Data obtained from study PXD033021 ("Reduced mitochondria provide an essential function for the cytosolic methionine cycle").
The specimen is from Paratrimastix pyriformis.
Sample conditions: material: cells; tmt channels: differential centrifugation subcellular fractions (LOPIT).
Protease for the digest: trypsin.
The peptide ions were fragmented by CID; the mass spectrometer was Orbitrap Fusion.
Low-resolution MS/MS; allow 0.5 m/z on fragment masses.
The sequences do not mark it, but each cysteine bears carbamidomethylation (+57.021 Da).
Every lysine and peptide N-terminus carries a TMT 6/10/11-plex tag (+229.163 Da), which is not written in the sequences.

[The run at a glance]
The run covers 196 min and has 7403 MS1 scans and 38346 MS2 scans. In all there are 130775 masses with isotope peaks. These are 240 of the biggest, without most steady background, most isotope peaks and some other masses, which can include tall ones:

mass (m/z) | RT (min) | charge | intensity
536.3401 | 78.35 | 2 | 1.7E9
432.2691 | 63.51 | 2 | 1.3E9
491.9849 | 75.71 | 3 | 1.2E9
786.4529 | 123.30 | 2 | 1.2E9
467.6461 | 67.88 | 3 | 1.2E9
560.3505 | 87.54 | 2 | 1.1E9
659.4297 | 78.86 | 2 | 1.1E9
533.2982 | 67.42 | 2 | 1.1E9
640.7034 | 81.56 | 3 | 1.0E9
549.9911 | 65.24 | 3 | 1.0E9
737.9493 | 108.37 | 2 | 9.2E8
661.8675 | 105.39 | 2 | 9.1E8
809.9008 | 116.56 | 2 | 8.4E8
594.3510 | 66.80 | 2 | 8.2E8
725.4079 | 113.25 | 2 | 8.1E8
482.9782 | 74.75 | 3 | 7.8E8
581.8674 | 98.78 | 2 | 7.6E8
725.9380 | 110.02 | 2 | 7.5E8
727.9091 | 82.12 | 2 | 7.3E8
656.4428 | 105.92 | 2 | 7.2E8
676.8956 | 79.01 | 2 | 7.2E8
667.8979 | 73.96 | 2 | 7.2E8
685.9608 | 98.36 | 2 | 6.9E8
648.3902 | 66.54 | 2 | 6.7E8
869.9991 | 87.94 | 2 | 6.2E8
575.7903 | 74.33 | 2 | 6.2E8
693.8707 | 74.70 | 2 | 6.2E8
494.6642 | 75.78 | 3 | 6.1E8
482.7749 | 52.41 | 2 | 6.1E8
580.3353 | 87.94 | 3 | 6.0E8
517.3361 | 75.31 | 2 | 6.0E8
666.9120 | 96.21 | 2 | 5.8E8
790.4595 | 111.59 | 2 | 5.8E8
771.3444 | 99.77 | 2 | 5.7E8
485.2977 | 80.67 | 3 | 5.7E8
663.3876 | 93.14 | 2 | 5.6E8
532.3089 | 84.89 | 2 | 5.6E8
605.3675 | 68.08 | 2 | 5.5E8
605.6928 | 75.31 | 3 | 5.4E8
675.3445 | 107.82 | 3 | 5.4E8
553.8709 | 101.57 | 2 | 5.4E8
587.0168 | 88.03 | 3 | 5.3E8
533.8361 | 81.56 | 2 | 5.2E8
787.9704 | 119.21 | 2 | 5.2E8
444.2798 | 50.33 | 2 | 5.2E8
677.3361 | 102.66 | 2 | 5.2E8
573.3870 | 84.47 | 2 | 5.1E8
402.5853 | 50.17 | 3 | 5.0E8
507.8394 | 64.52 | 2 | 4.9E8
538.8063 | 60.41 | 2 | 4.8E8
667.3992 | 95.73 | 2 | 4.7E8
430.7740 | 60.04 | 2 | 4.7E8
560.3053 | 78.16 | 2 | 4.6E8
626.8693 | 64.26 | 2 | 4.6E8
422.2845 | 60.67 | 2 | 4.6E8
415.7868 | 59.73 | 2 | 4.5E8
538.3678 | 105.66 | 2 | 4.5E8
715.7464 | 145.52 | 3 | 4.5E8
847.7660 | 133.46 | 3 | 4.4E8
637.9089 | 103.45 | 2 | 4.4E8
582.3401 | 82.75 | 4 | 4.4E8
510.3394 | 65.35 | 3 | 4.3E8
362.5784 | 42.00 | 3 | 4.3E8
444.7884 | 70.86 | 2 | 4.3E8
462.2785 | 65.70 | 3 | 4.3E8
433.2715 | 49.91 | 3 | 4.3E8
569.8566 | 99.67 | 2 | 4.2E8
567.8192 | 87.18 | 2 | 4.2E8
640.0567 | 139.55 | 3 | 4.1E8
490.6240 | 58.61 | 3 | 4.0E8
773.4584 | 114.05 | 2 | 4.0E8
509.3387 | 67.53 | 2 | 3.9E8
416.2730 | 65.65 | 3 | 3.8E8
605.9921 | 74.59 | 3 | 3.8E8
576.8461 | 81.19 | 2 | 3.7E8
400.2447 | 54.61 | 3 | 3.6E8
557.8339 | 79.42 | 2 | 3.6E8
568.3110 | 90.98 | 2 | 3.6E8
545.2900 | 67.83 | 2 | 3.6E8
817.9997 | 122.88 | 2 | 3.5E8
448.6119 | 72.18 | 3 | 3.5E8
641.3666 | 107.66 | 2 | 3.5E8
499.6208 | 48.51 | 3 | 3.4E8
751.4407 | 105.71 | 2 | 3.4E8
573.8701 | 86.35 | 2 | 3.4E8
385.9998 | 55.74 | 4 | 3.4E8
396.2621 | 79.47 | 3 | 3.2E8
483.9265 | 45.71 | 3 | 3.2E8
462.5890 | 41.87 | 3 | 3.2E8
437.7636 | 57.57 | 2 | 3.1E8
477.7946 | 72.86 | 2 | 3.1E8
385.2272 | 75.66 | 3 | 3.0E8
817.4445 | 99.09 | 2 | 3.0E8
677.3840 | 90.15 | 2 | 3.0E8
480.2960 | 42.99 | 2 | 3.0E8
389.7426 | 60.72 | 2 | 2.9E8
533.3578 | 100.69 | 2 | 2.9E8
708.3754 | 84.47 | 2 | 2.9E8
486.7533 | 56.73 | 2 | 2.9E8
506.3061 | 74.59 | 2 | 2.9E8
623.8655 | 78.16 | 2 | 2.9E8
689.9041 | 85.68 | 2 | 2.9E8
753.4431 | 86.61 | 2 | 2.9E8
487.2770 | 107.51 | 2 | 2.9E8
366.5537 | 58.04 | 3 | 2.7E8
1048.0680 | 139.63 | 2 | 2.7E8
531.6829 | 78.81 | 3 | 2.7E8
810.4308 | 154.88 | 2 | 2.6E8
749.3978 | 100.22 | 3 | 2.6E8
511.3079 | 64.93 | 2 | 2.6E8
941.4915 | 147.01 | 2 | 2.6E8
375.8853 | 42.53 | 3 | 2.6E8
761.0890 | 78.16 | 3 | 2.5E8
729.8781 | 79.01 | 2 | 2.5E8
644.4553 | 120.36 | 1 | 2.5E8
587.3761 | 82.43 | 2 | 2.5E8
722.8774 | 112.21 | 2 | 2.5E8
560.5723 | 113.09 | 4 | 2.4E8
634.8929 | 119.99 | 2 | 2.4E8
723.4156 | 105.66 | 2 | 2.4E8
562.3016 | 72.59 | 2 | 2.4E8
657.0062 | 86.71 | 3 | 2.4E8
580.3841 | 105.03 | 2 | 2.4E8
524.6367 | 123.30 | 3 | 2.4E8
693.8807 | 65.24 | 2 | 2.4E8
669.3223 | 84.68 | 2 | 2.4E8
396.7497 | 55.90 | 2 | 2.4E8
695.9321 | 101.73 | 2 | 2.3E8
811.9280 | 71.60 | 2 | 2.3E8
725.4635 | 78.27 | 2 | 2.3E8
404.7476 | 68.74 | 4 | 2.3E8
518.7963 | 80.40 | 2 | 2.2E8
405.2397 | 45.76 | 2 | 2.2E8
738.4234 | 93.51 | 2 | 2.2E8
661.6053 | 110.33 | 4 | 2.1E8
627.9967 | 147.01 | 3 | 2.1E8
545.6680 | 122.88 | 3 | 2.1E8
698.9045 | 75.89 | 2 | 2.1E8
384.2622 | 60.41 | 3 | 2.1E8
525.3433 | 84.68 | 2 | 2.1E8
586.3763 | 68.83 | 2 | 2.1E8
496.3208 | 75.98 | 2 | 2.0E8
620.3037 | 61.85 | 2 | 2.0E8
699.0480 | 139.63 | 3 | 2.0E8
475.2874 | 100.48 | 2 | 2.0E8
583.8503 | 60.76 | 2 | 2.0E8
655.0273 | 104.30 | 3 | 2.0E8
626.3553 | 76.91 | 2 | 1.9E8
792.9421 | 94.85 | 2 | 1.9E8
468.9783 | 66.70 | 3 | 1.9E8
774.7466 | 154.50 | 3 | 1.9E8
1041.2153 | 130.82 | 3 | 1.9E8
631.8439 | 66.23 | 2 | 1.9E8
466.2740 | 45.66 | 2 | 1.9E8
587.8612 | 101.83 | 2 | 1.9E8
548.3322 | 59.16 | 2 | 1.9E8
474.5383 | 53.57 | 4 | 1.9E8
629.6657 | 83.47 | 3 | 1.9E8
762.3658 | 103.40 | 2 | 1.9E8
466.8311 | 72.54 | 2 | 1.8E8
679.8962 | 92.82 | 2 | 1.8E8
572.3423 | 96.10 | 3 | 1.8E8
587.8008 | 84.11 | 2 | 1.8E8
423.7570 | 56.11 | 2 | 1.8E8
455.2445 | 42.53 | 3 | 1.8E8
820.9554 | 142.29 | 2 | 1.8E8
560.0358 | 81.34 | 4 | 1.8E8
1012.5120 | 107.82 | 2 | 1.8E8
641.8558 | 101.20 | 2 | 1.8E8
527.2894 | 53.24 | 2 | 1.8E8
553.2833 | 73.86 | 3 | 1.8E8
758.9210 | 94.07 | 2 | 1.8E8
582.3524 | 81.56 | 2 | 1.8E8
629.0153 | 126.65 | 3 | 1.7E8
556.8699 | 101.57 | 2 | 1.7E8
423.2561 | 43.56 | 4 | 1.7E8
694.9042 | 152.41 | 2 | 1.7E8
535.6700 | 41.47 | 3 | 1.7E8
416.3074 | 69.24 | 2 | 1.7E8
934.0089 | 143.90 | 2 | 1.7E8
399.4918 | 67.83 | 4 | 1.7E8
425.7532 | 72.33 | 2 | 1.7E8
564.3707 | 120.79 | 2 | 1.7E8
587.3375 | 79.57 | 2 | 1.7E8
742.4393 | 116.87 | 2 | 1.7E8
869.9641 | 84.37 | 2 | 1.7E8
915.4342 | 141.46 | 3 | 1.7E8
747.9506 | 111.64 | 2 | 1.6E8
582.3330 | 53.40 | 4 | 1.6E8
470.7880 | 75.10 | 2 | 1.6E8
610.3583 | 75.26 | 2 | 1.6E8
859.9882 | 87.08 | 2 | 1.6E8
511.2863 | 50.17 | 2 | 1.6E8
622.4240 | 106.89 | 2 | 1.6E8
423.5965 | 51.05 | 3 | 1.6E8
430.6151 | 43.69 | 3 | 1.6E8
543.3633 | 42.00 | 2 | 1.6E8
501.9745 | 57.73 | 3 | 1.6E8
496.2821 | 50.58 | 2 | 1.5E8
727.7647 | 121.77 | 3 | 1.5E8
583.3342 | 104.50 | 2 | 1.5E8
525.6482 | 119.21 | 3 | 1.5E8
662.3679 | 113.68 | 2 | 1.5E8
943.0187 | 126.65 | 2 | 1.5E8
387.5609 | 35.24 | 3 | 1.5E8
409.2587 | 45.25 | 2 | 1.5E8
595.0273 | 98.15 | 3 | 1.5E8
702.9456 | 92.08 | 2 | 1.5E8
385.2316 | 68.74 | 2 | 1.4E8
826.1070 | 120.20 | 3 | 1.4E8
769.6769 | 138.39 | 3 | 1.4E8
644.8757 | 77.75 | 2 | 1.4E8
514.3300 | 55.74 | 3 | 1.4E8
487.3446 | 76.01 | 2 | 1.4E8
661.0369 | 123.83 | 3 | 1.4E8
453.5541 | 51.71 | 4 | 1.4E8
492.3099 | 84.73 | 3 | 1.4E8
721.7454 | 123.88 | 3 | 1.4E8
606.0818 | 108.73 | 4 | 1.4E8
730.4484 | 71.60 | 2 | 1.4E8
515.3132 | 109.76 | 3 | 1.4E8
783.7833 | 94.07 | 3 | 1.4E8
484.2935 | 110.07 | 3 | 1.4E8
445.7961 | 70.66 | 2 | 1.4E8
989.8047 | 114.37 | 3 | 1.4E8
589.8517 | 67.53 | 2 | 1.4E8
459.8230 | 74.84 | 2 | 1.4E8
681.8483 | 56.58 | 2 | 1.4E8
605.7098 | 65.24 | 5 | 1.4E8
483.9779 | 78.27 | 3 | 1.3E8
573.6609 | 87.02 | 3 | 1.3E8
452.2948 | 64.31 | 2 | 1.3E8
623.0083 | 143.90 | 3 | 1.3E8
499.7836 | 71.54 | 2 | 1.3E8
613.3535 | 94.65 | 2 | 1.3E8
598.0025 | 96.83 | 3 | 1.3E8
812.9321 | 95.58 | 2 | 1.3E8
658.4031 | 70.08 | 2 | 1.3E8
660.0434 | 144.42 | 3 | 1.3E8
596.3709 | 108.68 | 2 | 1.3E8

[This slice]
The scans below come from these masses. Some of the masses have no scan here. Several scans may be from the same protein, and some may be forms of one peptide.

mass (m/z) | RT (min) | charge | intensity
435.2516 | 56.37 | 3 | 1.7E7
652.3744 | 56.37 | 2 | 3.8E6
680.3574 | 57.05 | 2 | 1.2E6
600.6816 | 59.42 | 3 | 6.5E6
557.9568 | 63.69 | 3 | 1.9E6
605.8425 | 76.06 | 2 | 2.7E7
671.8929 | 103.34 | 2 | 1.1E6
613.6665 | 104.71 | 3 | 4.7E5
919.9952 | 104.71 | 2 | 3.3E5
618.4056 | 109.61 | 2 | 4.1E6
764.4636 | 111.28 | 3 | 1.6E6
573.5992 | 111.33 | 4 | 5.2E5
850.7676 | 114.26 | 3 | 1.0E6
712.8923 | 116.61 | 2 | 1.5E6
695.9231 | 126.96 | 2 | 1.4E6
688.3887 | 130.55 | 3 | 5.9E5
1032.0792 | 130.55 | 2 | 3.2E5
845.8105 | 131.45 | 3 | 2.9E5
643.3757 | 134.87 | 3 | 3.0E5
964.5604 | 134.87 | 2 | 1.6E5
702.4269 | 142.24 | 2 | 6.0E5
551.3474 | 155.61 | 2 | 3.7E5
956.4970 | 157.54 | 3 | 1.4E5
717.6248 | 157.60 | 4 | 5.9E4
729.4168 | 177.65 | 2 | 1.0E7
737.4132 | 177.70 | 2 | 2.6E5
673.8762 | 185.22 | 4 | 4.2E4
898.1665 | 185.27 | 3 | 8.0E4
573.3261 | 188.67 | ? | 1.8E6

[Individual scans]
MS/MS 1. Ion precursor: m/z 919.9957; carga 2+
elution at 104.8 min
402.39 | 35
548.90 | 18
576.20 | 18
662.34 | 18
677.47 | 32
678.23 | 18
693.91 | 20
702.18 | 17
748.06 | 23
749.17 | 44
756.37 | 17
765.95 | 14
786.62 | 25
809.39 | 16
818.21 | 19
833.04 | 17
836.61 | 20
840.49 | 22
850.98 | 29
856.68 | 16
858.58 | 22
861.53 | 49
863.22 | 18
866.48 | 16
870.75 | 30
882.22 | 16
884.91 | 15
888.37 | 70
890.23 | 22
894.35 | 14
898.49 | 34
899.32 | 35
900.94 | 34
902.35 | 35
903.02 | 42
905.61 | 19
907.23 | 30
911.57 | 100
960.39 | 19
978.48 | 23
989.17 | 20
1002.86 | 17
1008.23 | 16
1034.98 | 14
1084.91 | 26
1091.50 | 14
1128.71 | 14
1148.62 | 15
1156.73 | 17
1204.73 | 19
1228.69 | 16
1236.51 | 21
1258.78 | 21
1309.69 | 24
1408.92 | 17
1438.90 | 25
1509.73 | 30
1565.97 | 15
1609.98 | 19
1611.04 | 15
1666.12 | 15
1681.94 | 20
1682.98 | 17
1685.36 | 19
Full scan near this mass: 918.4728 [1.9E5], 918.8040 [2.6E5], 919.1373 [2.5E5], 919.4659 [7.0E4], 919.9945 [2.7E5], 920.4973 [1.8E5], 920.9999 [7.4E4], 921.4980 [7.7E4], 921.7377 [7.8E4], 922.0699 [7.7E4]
Potential peptides: {"TTGSTALTQAFEGAVR": "almost certain, 99%"}
From: DNA double-strand break repair Rad50 ATPase (PAPYR_7345, A0ABQ8UIM0)
Explained peaks: 402.39 y4, 576.20 b4, 677.47 b5, 749.17 y7, 861.53 b7, 978.48 y9, 1091.50 y10, 1565.97 b14

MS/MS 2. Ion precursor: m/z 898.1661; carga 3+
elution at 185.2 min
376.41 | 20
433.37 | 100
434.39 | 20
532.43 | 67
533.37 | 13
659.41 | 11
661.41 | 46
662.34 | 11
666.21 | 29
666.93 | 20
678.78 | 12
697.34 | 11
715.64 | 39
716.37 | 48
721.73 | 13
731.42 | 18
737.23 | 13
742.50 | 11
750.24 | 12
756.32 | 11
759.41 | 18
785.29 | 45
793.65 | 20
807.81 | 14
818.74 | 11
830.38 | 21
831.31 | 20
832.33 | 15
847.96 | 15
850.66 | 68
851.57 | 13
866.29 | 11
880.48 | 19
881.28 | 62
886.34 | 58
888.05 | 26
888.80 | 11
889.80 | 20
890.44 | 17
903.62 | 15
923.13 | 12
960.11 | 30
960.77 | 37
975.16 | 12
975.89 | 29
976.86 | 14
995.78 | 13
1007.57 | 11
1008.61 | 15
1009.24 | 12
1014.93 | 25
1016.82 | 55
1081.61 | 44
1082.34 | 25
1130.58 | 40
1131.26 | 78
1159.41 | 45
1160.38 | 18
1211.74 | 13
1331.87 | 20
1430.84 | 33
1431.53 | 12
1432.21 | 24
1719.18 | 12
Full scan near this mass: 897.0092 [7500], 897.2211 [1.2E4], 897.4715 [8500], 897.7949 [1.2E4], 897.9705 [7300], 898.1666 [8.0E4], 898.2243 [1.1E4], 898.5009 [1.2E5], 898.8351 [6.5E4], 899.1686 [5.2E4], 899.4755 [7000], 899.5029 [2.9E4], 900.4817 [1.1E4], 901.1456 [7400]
Potential peptides: {"LFEGDVVDNLVSSLSGGLEVGK": "almost certain, 99%"}
From: DNA double-strand break repair Rad50 ATPase (PAPYR_7345, A0ABQ8UIM0)
Explained peaks: 376.41 y1, 433.37 y2, 434.39 y2 isotope, 532.43 y3, 533.37 y3 isotope, 661.41 y4, 662.34 y4 isotope, 716.37 b11 2+, 759.41 b12 2+, 850.66 b14-H2O 2+, 888.80 y7, 890.44 b6, 960.11 b17 2+, 1007.57 b18-H2O 2+, 1009.24 y18 2+, 1016.82 b18 2+, 1130.58 b20 2+, 1159.41 b21 2+, 1331.87 b10, 1430.84 b11

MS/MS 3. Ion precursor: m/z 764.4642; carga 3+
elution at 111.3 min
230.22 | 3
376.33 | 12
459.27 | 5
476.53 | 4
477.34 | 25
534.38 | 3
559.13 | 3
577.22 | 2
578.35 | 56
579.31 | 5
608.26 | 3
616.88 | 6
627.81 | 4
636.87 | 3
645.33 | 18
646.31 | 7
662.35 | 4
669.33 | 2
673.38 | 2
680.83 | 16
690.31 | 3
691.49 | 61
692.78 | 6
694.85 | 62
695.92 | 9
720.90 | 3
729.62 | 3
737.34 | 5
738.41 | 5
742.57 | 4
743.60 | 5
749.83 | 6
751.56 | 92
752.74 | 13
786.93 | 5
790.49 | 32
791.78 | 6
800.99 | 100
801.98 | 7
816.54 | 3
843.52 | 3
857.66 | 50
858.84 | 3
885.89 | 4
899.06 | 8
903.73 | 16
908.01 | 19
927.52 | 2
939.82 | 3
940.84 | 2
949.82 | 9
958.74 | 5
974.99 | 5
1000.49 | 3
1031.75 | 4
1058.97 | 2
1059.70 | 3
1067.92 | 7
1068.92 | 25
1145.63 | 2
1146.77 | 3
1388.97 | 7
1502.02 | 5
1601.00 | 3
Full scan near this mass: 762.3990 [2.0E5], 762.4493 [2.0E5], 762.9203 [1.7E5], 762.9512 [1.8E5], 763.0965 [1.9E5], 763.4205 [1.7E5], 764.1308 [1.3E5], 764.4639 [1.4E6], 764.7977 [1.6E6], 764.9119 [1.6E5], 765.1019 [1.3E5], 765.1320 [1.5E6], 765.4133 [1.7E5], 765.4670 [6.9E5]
Potential peptides: {"IYRPGETVSGVLVITTK": "almost certain, 99%"}
From: Down syndrome critical region protein 3 (DSCR3) (PAPYR_66, A0ABQ8UVG4)
Explained peaks: 376.33 y1, 459.27 y2-H2O, 477.34 y2, 578.35 y3, 579.31 y3 isotope, 616.88 b9 2+, 645.33 b10 2+ or b3-NH3, 662.35 b3, 673.38 y4-H2O, 691.49 y4, 694.85 b11 2+, 738.41 y12 2+, 751.56 b12 2+, 790.49 y5, 800.99 b13 2+, 816.54 b5, 857.66 b14 2+, 899.06 b15-H2O 2+, 903.73 y6, 908.01 b15 2+, 927.52 b6-H2O, 949.82 b16-H2O 2+, 958.74 b16 2+, 1059.70 y8, 1145.63 b8, 1146.77 y9, 1388.97 b11, 1502.02 b12, 1601.00 b13

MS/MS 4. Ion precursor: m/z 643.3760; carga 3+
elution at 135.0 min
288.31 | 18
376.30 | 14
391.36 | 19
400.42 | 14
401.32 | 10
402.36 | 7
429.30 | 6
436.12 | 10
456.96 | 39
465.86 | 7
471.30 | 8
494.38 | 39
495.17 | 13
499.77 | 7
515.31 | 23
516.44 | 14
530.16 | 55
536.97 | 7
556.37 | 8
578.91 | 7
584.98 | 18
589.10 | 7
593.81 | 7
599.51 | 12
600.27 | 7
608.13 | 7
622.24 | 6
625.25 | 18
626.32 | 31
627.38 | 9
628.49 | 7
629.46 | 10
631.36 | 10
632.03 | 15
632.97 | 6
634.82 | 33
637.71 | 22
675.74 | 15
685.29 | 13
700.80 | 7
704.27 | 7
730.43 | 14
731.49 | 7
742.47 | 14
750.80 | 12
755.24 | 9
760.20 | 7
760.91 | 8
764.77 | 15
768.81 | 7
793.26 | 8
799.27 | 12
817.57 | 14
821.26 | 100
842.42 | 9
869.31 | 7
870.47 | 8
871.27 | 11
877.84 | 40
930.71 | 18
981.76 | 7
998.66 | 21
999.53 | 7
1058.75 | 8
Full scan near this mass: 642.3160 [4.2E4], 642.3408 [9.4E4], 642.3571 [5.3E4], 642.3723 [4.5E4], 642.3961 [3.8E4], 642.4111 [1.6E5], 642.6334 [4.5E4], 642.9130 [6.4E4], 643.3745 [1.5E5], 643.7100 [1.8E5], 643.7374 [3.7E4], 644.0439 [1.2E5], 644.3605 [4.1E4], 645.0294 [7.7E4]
Potential peptides: {"TAGGLTSIGAQVQNLLR": "almost certain, 99%"}
From: DNA double-strand break repair Rad50 ATPase (PAPYR_7345, A0ABQ8UIM0)
Explained peaks: 288.31 y2, 436.12 y7 2+, 456.96 b8-H2O 2+, 465.86 b8 2+, 471.30 y8 2+, 494.38 b9 2+, 499.77 y9 2+, 515.31 y4, 530.16 b10 2+, 556.37 y10 2+, 584.98 b11-H2O 2+, 629.46 b5, 634.82 b12-H2O 2+, 637.71 p-H2O 3+, 730.43 b6, 731.49 b6 isotope, 742.47 y6, 817.57 b7, 821.26 b15 2+, 870.47 y7, 877.84 b16 2+, 930.71 b8, 998.66 y9, 999.53 y9 isotope, 1058.75 b10

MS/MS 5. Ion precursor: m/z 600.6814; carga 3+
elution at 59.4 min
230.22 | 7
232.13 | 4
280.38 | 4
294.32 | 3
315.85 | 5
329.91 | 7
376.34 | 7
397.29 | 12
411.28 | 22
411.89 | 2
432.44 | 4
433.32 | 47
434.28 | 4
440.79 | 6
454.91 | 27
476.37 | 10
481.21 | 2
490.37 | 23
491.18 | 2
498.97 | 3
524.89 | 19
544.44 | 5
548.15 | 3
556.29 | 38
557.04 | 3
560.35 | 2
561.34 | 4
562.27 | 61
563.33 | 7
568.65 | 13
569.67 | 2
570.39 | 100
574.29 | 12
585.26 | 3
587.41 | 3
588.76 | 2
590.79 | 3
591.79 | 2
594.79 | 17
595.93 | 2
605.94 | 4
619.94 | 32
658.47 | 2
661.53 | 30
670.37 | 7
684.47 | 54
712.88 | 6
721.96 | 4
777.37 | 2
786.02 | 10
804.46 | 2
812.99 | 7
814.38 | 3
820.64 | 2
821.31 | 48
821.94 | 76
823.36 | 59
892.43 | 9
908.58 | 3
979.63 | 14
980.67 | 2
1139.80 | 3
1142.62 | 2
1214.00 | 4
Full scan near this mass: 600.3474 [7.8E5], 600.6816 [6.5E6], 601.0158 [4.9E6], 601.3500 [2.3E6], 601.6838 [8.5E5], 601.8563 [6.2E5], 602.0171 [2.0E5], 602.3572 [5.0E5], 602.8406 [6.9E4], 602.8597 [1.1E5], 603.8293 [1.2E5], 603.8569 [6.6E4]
Potential peptides: {"KAYSACVEGK": "almost certain, 99%"}
From: Tyrosine-protein kinase ephrin type A/B receptor-like domain-containing protein (PAPYR_9909, A0ABQ8UAX9)
Explained peaks: 294.32 b1 2+, 329.91 b2 2+, 376.34 y1, 411.28 y5 2+ or b3 2+, 433.32 y2, 434.28 y2 isotope, 454.91 b4 2+, 490.37 y7 2+ or b5 2+, 544.44 y3-H2O, 562.27 y3, 563.33 y3 isotope, 570.39 b6 2+, 587.41 b1, 594.79 p-H2O 3+, 619.94 b7 2+, 658.47 b2, 661.53 y4, 684.47 b8 2+, 712.88 b9 2+, 821.31 y5, 892.43 y6, 908.58 b4, 979.63 b5 or y7, 1139.80 b6, 1142.62 y8

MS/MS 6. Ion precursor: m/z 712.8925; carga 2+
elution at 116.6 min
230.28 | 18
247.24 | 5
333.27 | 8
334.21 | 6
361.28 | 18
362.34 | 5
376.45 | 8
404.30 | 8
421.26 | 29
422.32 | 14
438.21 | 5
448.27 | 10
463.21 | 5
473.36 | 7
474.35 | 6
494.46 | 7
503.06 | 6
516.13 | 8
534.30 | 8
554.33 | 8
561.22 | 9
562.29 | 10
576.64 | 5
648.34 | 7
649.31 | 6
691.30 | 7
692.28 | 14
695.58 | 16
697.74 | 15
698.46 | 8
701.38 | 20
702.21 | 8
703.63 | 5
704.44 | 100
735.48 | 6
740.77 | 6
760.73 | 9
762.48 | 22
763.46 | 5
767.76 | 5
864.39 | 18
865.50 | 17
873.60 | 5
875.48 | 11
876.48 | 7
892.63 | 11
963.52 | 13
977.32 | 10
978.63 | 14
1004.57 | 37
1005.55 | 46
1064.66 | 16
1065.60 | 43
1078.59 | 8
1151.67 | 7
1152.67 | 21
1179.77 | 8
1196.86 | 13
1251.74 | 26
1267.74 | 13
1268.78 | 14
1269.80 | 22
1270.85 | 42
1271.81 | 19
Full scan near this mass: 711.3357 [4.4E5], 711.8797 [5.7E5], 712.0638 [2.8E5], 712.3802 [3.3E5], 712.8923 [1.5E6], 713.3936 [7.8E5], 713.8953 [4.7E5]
Potential peptides: {"MSLSNLEFVR": "almost certain, 99%"}
From: Zinc-binding protein (PAPYR_12301, A0ABQ8U238)
Explained peaks: 333.27 a1, 361.28 b1, 362.34 b1 isotope, 404.30 y3-NH3, 421.26 y3, 448.27 b2, 648.34 b4, 762.48 b5, 763.46 b5 isotope, 864.39 y7, 875.48 b6, 876.48 b6 isotope, 1004.57 b7, 1064.66 y9, 1151.67 b8

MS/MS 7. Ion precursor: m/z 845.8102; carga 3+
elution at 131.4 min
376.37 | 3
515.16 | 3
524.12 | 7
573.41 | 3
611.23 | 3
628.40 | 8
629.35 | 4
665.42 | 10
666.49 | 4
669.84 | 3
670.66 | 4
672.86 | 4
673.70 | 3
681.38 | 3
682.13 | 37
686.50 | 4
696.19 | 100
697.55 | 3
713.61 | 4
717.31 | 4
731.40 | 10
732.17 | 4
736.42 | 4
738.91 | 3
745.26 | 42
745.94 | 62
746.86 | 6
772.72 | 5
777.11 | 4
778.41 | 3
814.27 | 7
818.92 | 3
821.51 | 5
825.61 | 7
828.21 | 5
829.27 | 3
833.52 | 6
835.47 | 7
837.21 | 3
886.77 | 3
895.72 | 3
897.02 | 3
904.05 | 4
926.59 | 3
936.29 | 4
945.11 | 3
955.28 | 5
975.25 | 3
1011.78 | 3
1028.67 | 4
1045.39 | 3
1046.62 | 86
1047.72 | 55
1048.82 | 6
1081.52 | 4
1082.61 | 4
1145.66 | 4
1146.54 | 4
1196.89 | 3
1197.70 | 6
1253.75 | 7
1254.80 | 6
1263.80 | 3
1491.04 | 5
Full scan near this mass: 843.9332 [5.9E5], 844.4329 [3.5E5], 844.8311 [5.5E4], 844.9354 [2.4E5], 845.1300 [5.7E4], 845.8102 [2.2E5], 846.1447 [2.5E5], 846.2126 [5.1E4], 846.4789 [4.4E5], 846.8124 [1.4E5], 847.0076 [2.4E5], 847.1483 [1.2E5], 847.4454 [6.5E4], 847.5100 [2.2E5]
Potential peptides: {"ALTLPGLWDGHVPQGVGTMK": "almost certain, 99%"}
From: DNA double-strand break repair Rad50 ATPase (PAPYR_7345, A0ABQ8UIM0)
Explained peaks: 376.37 y1, 628.40 b4, 629.35 b4 isotope, 665.42 y4, 666.49 y4 isotope, 696.19 b11 2+, 697.55 a5, 745.26 b12 2+, 821.51 y6, 895.72 b7, 1028.67 y8-H2O, 1046.62 y8, 1047.72 y8 isotope, 1145.66 y9, 1253.75 b10, 1254.80 b10 isotope

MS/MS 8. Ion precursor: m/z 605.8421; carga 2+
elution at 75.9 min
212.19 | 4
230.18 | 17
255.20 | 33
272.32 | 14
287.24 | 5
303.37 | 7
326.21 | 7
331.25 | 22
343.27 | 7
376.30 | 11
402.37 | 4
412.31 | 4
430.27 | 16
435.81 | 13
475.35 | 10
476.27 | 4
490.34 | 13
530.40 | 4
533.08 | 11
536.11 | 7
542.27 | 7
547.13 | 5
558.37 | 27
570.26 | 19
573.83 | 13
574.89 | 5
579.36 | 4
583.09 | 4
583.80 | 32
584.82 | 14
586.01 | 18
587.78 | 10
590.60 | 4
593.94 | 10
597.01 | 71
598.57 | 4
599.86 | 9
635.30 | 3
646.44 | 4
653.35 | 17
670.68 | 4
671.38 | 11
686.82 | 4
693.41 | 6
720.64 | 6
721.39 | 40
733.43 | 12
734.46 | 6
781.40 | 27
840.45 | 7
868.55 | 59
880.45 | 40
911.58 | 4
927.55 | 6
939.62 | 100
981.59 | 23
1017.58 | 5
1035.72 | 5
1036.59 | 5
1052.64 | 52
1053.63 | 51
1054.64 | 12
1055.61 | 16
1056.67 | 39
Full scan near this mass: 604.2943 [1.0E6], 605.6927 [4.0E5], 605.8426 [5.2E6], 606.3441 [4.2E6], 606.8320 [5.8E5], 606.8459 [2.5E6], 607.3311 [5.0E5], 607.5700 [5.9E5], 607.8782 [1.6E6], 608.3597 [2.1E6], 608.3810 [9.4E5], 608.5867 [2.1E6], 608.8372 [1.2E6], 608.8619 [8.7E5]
Potential peptides: {"TVQYFAPR": "almost certain, 99%"}
From: Tyrosine-protein kinase ephrin type A/B receptor-like domain-containing protein (PAPYR_9909, A0ABQ8UAX9)
Explained peaks: 255.20 y2-NH3, 272.32 y2, 303.37 a1, 326.21 y3-NH3, 331.25 b1, 343.27 y3, 402.37 a2, 412.31 b2-H2O, 430.27 b2, 490.34 y4, 530.40 a3, 558.37 b3, 597.01 p-H2O 2+, 653.35 y5, 693.41 a4, 721.39 b4, 781.40 y6, 868.55 b5, 880.45 y7, 911.58 a6, 939.62 b6, 1036.59 b7

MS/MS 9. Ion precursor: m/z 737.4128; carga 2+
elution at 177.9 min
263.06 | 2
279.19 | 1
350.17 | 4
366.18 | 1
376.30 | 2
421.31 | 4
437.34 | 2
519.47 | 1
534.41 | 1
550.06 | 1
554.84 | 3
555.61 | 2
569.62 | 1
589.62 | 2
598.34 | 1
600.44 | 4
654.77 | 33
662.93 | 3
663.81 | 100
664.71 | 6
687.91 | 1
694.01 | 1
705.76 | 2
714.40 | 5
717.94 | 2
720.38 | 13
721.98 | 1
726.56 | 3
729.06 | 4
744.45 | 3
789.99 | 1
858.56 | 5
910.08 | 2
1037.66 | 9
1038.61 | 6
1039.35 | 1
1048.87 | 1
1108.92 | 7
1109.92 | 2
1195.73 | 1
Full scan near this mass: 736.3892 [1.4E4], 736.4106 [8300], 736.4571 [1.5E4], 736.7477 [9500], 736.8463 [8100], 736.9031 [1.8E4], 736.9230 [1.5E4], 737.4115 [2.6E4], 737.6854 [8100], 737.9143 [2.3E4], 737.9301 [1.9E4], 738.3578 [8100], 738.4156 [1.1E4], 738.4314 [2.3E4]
Potential peptides: {"ADAINPLIASM[Oxidation]L": "almost certain, 99%"}
From: 60S ribosomal protein L7 (PAPYR_6524, A0ABQ8UI34)
Explained peaks: 437.34 y4, 600.44 b4, 663.81 y6, 664.71 y6 isotope, 714.40 b5, 1037.66 b8, 1038.61 b8 isotope, 1108.92 b9, 1109.92 b9 isotope

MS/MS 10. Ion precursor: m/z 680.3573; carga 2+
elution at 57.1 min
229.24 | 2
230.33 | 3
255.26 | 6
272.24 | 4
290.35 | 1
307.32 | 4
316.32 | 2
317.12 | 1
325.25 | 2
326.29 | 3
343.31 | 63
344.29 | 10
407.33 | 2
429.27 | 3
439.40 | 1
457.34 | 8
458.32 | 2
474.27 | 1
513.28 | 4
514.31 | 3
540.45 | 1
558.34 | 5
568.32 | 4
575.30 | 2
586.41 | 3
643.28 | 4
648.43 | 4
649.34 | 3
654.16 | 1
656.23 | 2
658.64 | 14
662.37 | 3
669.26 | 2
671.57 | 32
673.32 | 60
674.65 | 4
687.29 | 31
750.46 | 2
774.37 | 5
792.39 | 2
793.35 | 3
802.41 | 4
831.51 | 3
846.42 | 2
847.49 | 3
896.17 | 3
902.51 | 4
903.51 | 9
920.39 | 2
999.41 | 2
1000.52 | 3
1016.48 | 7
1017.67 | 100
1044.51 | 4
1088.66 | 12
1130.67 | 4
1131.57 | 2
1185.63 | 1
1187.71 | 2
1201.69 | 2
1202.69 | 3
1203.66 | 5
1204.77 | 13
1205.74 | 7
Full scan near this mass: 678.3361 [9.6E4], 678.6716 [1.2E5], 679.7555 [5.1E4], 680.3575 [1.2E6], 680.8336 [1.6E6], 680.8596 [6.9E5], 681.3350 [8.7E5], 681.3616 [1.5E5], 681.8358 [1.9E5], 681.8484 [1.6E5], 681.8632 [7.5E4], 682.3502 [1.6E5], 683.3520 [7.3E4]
Potential peptides: {"LDSAGGTAADPR": "highly likely, 90%"}
From: Zinc-binding protein (PAPYR_12301, A0ABQ8U238)
Explained peaks: 255.26 y2-NH3, 272.24 y2, 343.31 b1, 671.57 p-H2O 2+, 673.32 b5, 687.29 y7, 831.51 b7, 1000.52 y11-NH3, 1017.67 y11, 1088.66 b10, 1185.63 b11

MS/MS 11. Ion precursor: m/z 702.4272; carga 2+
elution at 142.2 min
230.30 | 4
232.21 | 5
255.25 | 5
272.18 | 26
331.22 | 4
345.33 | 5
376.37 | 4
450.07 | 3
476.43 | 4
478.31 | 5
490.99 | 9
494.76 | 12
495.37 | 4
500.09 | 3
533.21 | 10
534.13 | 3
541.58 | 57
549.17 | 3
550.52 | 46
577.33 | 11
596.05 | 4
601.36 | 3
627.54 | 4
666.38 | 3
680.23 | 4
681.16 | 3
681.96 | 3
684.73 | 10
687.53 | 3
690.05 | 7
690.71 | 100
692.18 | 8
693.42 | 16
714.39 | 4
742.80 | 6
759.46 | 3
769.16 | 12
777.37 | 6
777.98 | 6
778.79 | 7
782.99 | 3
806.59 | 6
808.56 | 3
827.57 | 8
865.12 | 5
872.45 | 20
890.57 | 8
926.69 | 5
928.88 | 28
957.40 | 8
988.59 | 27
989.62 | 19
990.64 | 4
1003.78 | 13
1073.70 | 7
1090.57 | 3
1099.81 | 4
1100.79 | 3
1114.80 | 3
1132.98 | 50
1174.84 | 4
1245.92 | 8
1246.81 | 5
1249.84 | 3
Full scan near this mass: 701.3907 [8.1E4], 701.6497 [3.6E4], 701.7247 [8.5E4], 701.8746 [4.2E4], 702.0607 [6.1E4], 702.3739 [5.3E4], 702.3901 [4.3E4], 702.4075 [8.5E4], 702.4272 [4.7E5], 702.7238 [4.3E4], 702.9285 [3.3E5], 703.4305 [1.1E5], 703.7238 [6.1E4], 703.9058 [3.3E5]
Potential peptides: {"TFVLSLLEPR": "almost certain, 99%"}
From: DNA double-strand break repair Rad50 ATPase (PAPYR_7345, A0ABQ8UIM0)
Explained peaks: 255.25 y2-NH3, 272.18 y2, 331.22 b1, 478.31 b2, 577.33 b3, 627.54 y5, 690.71 b4, 693.42 p-H2O 2+, 714.39 y6, 759.46 b5-H2O, 777.37 b5, 827.57 y7, 872.45 b6-H2O, 890.57 b6, 926.69 y8, 1003.78 b7, 1073.70 y9, 1114.80 b8-H2O, 1132.98 b8

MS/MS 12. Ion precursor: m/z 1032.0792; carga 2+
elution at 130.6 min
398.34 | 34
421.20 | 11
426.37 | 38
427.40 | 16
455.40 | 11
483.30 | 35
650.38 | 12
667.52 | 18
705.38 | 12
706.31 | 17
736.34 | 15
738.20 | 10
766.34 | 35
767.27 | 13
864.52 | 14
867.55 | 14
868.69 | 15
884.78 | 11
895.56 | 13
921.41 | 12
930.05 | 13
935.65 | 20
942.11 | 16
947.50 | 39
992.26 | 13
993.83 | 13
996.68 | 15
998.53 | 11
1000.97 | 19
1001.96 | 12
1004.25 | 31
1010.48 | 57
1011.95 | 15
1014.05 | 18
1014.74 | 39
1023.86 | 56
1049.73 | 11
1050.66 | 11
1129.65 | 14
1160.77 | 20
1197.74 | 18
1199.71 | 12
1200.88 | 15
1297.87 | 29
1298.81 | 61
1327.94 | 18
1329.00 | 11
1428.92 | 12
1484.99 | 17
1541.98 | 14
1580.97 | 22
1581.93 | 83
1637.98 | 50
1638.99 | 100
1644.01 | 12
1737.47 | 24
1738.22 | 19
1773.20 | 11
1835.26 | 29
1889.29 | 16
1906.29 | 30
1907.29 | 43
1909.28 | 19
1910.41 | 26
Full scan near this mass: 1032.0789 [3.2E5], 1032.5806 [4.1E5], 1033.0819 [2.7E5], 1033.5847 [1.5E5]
Potential peptides: {"PVGPSVTFNAQTLTFVR": "almost certain, 99%"}
From: NADH:flavin oxidoreductase (PAPYR_4020, A0ABQ8UNS5)
Explained peaks: 398.34 a2, 426.37 b2, 455.40 a3, 483.30 b3, 667.52 b5, 864.52 y7, 867.55 b7, 935.65 y8, 996.68 b8-H2O, 1014.74 b8, 1049.73 y9, 1199.71 b10, 1297.87 y11, 1327.94 b11, 1329.00 b11 isotope, 1428.92 b12, 1541.98 b13, 1580.97 y14, 1637.98 y15

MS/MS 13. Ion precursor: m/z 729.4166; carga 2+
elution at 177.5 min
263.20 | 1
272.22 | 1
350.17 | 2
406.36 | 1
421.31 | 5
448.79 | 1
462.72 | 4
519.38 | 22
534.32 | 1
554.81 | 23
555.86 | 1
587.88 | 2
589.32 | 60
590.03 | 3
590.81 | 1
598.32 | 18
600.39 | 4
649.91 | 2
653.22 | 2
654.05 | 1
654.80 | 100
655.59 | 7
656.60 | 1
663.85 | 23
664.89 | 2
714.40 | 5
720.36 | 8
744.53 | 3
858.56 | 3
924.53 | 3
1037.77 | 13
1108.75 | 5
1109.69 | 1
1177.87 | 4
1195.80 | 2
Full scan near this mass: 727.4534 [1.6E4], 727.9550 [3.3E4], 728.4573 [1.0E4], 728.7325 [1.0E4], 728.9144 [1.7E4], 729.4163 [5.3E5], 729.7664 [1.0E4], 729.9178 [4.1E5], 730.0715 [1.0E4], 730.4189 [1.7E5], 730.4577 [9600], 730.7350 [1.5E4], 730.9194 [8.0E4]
Relative to scan 9, the neutral mass is about 15.99 Da lighter. Shared peaks include that scan's b4, b5, b8 and b9. Shifted by that mass: that scan's y4 to 421.31.
Potential peptides: {"ADAINPLIASML": "highly likely, 90%"}
From: 60S ribosomal protein L7 (PAPYR_6524, A0ABQ8UI34)
Explained peaks: 263.20 y2, 421.31 y4, 600.39 b4, 714.40 b5, 720.36 p-H2O 2+, 744.53 y7, 858.56 y8, 924.53 b7, 1037.77 b8, 1108.75 b9, 1109.69 b9 isotope, 1177.87 b10-H2O, 1195.80 b10

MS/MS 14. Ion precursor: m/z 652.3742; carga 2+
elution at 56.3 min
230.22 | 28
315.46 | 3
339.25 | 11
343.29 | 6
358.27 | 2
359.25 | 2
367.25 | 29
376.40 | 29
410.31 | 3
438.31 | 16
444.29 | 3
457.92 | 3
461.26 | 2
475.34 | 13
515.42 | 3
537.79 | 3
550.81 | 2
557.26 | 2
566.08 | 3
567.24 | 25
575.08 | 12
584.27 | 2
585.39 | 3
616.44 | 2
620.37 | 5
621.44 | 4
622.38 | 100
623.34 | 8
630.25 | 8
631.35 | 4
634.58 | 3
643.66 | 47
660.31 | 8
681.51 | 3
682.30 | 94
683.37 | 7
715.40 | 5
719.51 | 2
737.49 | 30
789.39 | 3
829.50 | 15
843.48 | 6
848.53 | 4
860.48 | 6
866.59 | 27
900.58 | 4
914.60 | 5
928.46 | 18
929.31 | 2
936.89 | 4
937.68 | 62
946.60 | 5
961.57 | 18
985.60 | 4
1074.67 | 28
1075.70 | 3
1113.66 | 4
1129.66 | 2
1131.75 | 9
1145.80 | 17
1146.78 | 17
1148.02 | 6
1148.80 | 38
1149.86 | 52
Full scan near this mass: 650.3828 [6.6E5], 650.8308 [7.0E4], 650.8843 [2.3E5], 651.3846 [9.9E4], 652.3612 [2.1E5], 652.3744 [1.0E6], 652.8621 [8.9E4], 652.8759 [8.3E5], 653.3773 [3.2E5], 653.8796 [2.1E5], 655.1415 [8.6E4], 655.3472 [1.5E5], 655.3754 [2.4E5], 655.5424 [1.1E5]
Potential peptides: {"HAEDFVK": "almost certain, 99%"}
From: 60S ribosomal protein L7 (PAPYR_6524, A0ABQ8UI34)
Explained peaks: 339.25 a1, 358.27 y1-H2O, 367.25 b1, 376.40 y1, 410.31 a2, 438.31 b2, 475.34 y2, 567.24 b3, 622.38 y3, 623.34 y3 isotope, 643.66 p-H2O 2+, 682.30 b4, 683.37 b4 isotope, 719.51 y4-H2O, 737.49 y4, 829.50 b5, 848.53 y5-H2O, 866.59 y5, 928.46 b6, 929.31 b6 isotope, 937.68 y6

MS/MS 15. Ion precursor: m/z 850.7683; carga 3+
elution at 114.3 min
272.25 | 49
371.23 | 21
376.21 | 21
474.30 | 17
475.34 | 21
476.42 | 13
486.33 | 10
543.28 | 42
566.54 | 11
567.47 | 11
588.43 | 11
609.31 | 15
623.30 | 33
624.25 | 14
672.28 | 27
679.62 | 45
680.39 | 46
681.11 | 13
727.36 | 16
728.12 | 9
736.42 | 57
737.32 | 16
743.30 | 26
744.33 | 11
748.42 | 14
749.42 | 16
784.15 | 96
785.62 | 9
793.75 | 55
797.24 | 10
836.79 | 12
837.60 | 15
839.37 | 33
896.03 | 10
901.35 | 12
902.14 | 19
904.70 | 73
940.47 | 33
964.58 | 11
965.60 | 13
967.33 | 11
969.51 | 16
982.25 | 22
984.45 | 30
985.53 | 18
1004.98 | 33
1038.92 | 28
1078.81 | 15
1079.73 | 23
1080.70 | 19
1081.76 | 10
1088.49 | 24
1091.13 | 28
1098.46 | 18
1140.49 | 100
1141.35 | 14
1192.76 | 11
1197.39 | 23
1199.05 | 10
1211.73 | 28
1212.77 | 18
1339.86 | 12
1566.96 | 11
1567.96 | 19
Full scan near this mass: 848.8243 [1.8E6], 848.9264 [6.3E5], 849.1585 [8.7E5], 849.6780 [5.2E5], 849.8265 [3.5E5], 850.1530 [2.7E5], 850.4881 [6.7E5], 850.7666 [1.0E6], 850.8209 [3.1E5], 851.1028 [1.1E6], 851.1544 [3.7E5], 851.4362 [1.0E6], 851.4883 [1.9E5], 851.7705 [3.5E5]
Potential peptides: {"EDPPEATEIQNIQLAEGDVPR": "almost certain, 99%"}
From: Down syndrome critical region protein 3 (DSCR3) (PAPYR_66, A0ABQ8UVG4)
Explained peaks: 272.25 y2, 371.23 y3, 474.30 b2, 486.33 y4, 543.28 y5, 672.28 y6, 727.36 b11 2+ or y13 2+, 743.30 y7, 744.33 y7 isotope, 784.15 b12 2+, 797.24 b5, 839.37 b13-H2O 2+ or y8-NH3, 904.70 b14 2+, 940.47 b15 2+, 969.51 b7, 984.45 y9, 985.53 y9 isotope, 1004.98 b16 2+, 1038.92 y19 2+, 1098.46 b8, 1140.49 b19 2+, 1211.73 y11 or b9, 1339.86 y12 or b10, 1566.96 b12

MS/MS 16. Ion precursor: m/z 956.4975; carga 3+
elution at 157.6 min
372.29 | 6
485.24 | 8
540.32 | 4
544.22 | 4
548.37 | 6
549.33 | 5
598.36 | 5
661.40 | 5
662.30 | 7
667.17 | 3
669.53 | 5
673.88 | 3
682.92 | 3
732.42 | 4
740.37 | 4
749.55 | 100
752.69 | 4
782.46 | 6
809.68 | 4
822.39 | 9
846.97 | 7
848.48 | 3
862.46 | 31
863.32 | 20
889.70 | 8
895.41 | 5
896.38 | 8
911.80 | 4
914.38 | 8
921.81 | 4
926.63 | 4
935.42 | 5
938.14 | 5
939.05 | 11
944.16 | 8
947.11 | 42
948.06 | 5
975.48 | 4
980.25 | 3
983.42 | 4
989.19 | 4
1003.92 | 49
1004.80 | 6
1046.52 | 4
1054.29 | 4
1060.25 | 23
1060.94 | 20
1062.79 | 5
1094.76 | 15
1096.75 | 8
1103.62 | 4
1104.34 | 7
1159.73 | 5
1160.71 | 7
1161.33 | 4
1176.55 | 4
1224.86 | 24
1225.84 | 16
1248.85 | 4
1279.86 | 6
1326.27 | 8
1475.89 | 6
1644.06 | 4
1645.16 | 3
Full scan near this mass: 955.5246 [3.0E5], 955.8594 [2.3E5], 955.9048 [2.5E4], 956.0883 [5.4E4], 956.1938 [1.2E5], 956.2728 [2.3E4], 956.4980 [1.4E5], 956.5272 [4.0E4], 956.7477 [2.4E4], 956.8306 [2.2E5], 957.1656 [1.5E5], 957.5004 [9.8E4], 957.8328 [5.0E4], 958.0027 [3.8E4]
Potential peptides: {"AALPVAGSSLQPDAWQAILPCMEGR": "almost certain, 99%"}
From: DNA double-strand break repair Rad50 ATPase (PAPYR_7345, A0ABQ8UIM0)
Explained peaks: 372.29 b2, 732.42 y6-NH3, 749.55 y6, 752.69 b6, 809.68 b7, 822.39 y14 2+, 862.46 y7, 863.32 y7 isotope, 896.38 b8, 911.80 b16 2+, 947.11 b17 2+, 975.48 y8, 1003.92 b18 2+, 1046.52 y9, 1060.25 b19 2+, 1096.75 b10, 1224.86 b11, 1225.84 b11 isotope, 1248.85 y23 2+

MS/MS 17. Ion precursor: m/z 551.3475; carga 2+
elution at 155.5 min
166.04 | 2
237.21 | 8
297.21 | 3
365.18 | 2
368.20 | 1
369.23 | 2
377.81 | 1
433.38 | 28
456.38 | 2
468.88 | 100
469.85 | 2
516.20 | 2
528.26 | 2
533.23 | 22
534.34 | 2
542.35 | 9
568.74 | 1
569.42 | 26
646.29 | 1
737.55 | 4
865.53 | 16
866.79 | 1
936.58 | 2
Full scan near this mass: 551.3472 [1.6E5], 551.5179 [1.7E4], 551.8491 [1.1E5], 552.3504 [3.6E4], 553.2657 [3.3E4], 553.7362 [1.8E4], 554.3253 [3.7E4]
Potential peptides: {"LLLPAQAF": "almost certain, 99%"}
From: DNA double-strand break repair Rad50 ATPase (PAPYR_7345, A0ABQ8UIM0)
Explained peaks: 166.04 y1, 237.21 y2, 365.18 y3, 533.23 y5, 534.34 y5 isotope, 542.35 p-H2O 2+, 569.42 b3, 737.55 b5, 865.53 b6, 936.58 b7

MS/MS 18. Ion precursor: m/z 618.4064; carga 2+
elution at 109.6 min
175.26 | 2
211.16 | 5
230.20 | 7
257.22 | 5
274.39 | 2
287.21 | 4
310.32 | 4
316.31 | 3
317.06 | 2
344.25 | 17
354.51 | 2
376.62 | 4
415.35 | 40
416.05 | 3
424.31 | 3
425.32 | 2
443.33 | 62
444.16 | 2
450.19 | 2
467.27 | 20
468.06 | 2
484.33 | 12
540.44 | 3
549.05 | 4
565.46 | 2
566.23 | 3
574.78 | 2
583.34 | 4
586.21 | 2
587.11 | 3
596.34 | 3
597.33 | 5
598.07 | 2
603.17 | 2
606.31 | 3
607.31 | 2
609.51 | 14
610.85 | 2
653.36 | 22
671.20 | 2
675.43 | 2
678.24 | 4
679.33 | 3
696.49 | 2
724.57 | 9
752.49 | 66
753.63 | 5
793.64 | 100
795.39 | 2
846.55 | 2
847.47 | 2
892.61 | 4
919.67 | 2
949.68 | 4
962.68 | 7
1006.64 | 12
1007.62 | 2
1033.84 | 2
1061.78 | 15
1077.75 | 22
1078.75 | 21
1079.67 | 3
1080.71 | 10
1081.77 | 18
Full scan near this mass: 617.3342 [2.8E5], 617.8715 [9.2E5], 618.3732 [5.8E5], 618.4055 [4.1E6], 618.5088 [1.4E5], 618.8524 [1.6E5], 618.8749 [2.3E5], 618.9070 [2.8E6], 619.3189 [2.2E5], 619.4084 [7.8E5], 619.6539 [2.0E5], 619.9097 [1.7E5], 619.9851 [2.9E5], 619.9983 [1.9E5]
Potential peptides: {"GGVPLVPLVR": "almost certain, 99%"}
From: NADH:flavin oxidoreductase (PAPYR_4020, A0ABQ8UNS5)
Explained peaks: 257.22 y2-NH3, 287.21 b1, 316.31 a2, 344.25 b2, 415.35 a3, 443.33 b3, 444.16 b3 isotope, 467.27 y4-NH3, 484.33 y4, 540.44 b4, 583.34 y5, 609.51 p-H2O 2+, 653.36 b5, 696.49 y6, 724.57 a6, 752.49 b6, 753.63 b6 isotope, 793.64 y7, 892.61 y8, 949.68 y9, 962.68 b8, 1061.78 b9

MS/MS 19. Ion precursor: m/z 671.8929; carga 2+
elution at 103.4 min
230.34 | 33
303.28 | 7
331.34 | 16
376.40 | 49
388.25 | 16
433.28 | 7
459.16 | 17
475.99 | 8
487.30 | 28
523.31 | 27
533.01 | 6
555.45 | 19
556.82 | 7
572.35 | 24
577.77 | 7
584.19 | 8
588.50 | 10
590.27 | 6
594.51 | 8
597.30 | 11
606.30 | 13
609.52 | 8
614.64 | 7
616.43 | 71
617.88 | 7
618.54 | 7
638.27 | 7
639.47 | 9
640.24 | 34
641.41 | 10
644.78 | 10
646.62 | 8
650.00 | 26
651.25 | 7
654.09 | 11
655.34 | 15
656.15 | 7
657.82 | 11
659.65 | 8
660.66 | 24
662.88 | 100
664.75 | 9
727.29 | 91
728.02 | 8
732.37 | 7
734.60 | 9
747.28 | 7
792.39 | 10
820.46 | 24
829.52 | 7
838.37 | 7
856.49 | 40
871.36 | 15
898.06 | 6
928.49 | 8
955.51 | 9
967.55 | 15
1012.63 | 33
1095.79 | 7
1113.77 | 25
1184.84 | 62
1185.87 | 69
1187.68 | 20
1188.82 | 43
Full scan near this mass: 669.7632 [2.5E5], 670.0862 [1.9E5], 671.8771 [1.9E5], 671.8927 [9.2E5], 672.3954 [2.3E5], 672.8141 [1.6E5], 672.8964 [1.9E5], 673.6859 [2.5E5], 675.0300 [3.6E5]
Potential peptides: {"TGVEGFFK": "almost certain, 99%"}
From: DNA double-strand break repair Rad50 ATPase (PAPYR_7345, A0ABQ8UIM0)
Explained peaks: 303.28 a1, 331.34 b1, 376.40 y1, 388.25 b2, 487.30 b3, 523.31 y2, 616.43 b4, 655.34 b5-H2O, 656.15 b5-H2O isotope, 662.88 p-H2O 2+, 727.29 y4, 820.46 b6, 856.49 y5, 955.51 y6, 967.55 b7, 1012.63 y7

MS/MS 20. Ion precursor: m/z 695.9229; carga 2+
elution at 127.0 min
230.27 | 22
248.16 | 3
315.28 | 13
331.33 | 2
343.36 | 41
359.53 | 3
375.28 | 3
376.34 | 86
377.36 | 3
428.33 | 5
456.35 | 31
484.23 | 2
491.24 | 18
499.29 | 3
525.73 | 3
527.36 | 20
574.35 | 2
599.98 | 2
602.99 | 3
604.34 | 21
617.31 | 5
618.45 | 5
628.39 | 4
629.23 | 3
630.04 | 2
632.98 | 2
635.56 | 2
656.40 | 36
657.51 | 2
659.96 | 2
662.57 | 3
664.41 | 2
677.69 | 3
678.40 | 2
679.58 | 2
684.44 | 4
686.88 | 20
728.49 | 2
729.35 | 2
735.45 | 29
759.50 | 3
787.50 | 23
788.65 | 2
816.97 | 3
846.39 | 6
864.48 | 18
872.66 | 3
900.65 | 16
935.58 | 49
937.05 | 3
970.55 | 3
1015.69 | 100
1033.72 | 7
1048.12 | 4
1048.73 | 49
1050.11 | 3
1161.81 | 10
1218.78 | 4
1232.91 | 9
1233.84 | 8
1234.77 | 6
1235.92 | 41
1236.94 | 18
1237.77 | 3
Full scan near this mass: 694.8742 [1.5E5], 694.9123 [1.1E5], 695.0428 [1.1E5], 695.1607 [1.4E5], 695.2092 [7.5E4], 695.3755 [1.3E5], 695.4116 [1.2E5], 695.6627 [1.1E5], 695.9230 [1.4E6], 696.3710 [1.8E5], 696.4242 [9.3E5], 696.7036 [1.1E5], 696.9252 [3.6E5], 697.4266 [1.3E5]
Potential peptides: {"LIAEMLDK": "almost certain, 99%"}
From: Zinc-binding protein (PAPYR_12301, A0ABQ8U238)
Explained peaks: 315.28 a1, 343.36 b1, 376.34 y1, 377.36 y1 isotope, 428.33 a2, 456.35 b2, 491.24 y2, 527.36 b3, 604.34 y3, 656.40 b4, 657.51 b4 isotope, 686.88 p-H2O 2+, 735.45 y4, 759.50 a5, 787.50 b5, 788.65 b5 isotope, 846.39 y5-H2O, 864.48 y5, 872.66 a6, 900.65 b6, 935.58 y6, 1015.69 b7, 1048.73 y7

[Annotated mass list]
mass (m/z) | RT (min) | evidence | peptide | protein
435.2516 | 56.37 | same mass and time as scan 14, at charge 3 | HAEDFVK | 60S ribosomal protein L7 (A0ABQ8UI34)
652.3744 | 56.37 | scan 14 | HAEDFVK | 60S ribosomal protein L7 (A0ABQ8UI34)
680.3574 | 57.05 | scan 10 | LDSAGGTAADPR | Zinc-binding protein (A0ABQ8U238)
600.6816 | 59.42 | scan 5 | KAYSACVEGK | Tyrosine-protein kinase ephrin type A/B receptor-like domain-containing protein (A0ABQ8UAX9)
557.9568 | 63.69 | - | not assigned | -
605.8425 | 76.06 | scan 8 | TVQYFAPR | Tyrosine-protein kinase ephrin type A/B receptor-like domain-containing protein (A0ABQ8UAX9)
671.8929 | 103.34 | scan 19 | TGVEGFFK | DNA double-strand break repair Rad50 ATPase (A0ABQ8UIM0)
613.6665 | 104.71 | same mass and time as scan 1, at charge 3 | TTGSTALTQAFEGAVR | DNA double-strand break repair Rad50 ATPase (A0ABQ8UIM0)
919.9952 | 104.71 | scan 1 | TTGSTALTQAFEGAVR | DNA double-strand break repair Rad50 ATPase (A0ABQ8UIM0)
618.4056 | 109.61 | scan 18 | GGVPLVPLVR | NADH:flavin oxidoreductase (A0ABQ8UNS5)
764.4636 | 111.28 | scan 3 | IYRPGETVSGVLVITTK | Down syndrome critical region protein 3 (DSCR3) (A0ABQ8UVG4)
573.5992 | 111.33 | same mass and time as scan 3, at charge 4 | IYRPGETVSGVLVITTK | Down syndrome critical region protein 3 (DSCR3) (A0ABQ8UVG4)
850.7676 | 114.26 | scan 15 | EDPPEATEIQNIQLAEGDVPR | Down syndrome critical region protein 3 (DSCR3) (A0ABQ8UVG4)
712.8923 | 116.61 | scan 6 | MSLSNLEFVR | Zinc-binding protein (A0ABQ8U238)
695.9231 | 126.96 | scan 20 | LIAEMLDK | Zinc-binding protein (A0ABQ8U238)
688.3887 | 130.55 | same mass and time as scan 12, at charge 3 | PVGPSVTFNAQTLTFVR | NADH:flavin oxidoreductase (A0ABQ8UNS5)
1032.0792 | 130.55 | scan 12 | PVGPSVTFNAQTLTFVR | NADH:flavin oxidoreductase (A0ABQ8UNS5)
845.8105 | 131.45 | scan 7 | ALTLPGLWDGHVPQGVGTMK | DNA double-strand break repair Rad50 ATPase (A0ABQ8UIM0)
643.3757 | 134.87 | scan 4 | TAGGLTSIGAQVQNLLR | DNA double-strand break repair Rad50 ATPase (A0ABQ8UIM0)
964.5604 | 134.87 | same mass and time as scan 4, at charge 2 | TAGGLTSIGAQVQNLLR | DNA double-strand break repair Rad50 ATPase (A0ABQ8UIM0)
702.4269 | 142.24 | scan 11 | TFVLSLLEPR | DNA double-strand break repair Rad50 ATPase (A0ABQ8UIM0)
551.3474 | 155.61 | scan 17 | LLLPAQAF | DNA double-strand break repair Rad50 ATPase (A0ABQ8UIM0)
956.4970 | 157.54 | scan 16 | AALPVAGSSLQPDAWQAILPCMEGR | DNA double-strand break repair Rad50 ATPase (A0ABQ8UIM0)
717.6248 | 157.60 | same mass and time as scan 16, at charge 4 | AALPVAGSSLQPDAWQAILPCMEGR | DNA double-strand break repair Rad50 ATPase (A0ABQ8UIM0)
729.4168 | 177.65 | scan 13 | ADAINPLIASML | 60S ribosomal protein L7 (A0ABQ8UI34)
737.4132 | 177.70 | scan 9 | ADAINPLIASM[Oxidation]L | 60S ribosomal protein L7 (A0ABQ8UI34)
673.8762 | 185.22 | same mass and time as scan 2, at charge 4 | LFEGDVVDNLVSSLSGGLEVGK | DNA double-strand break repair Rad50 ATPase (A0ABQ8UIM0)
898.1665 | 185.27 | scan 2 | LFEGDVVDNLVSSLSGGLEVGK | DNA double-strand break repair Rad50 ATPase (A0ABQ8UIM0)
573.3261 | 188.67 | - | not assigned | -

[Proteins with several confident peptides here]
- Scans 1, 2, 4, 7, 11, 16, 17 and 19: 8 peptides of DNA double-strand break repair Rad50 ATPase (PAPYR_7345, A0ABQ8UIM0). These scans cover residues 1386-1393, 2067-2074, 2154-2163, 2185-2200, 3809-3830, 4491-4515, 5253-5269 and 6115-6134 of its 7794 residues.
- Scans 3 and 15: 2 peptides of Down syndrome critical region protein 3 (DSCR3) (PAPYR_66, A0ABQ8UVG4). These scans cover residues 45-61 and 254-274 of its 337 residues.
- Scans 5 and 8: 2 peptides of Tyrosine-protein kinase ephrin type A/B receptor-like domain-containing protein (PAPYR_9909, A0ABQ8UAX9). These scans cover residues 32-41 and 43-50 of its 530 residues.
- Scans 6, 10 and 20: 3 peptides of Zinc-binding protein (PAPYR_12301, A0ABQ8U238). These scans cover residues 1-10, 188-199 and 252-259 of its 516 residues.
- Scans 9, 13 and 14: 2 peptides of 60S ribosomal protein L7 (PAPYR_6524, A0ABQ8UI34). These scans cover residues 52-58 and 237-248 of its 248 residues.
- Scans 12 and 18: 2 peptides of NADH:flavin oxidoreductase (PAPYR_4020, A0ABQ8UNS5). These scans cover residues 209-225 and 360-369 of its 1690 residues.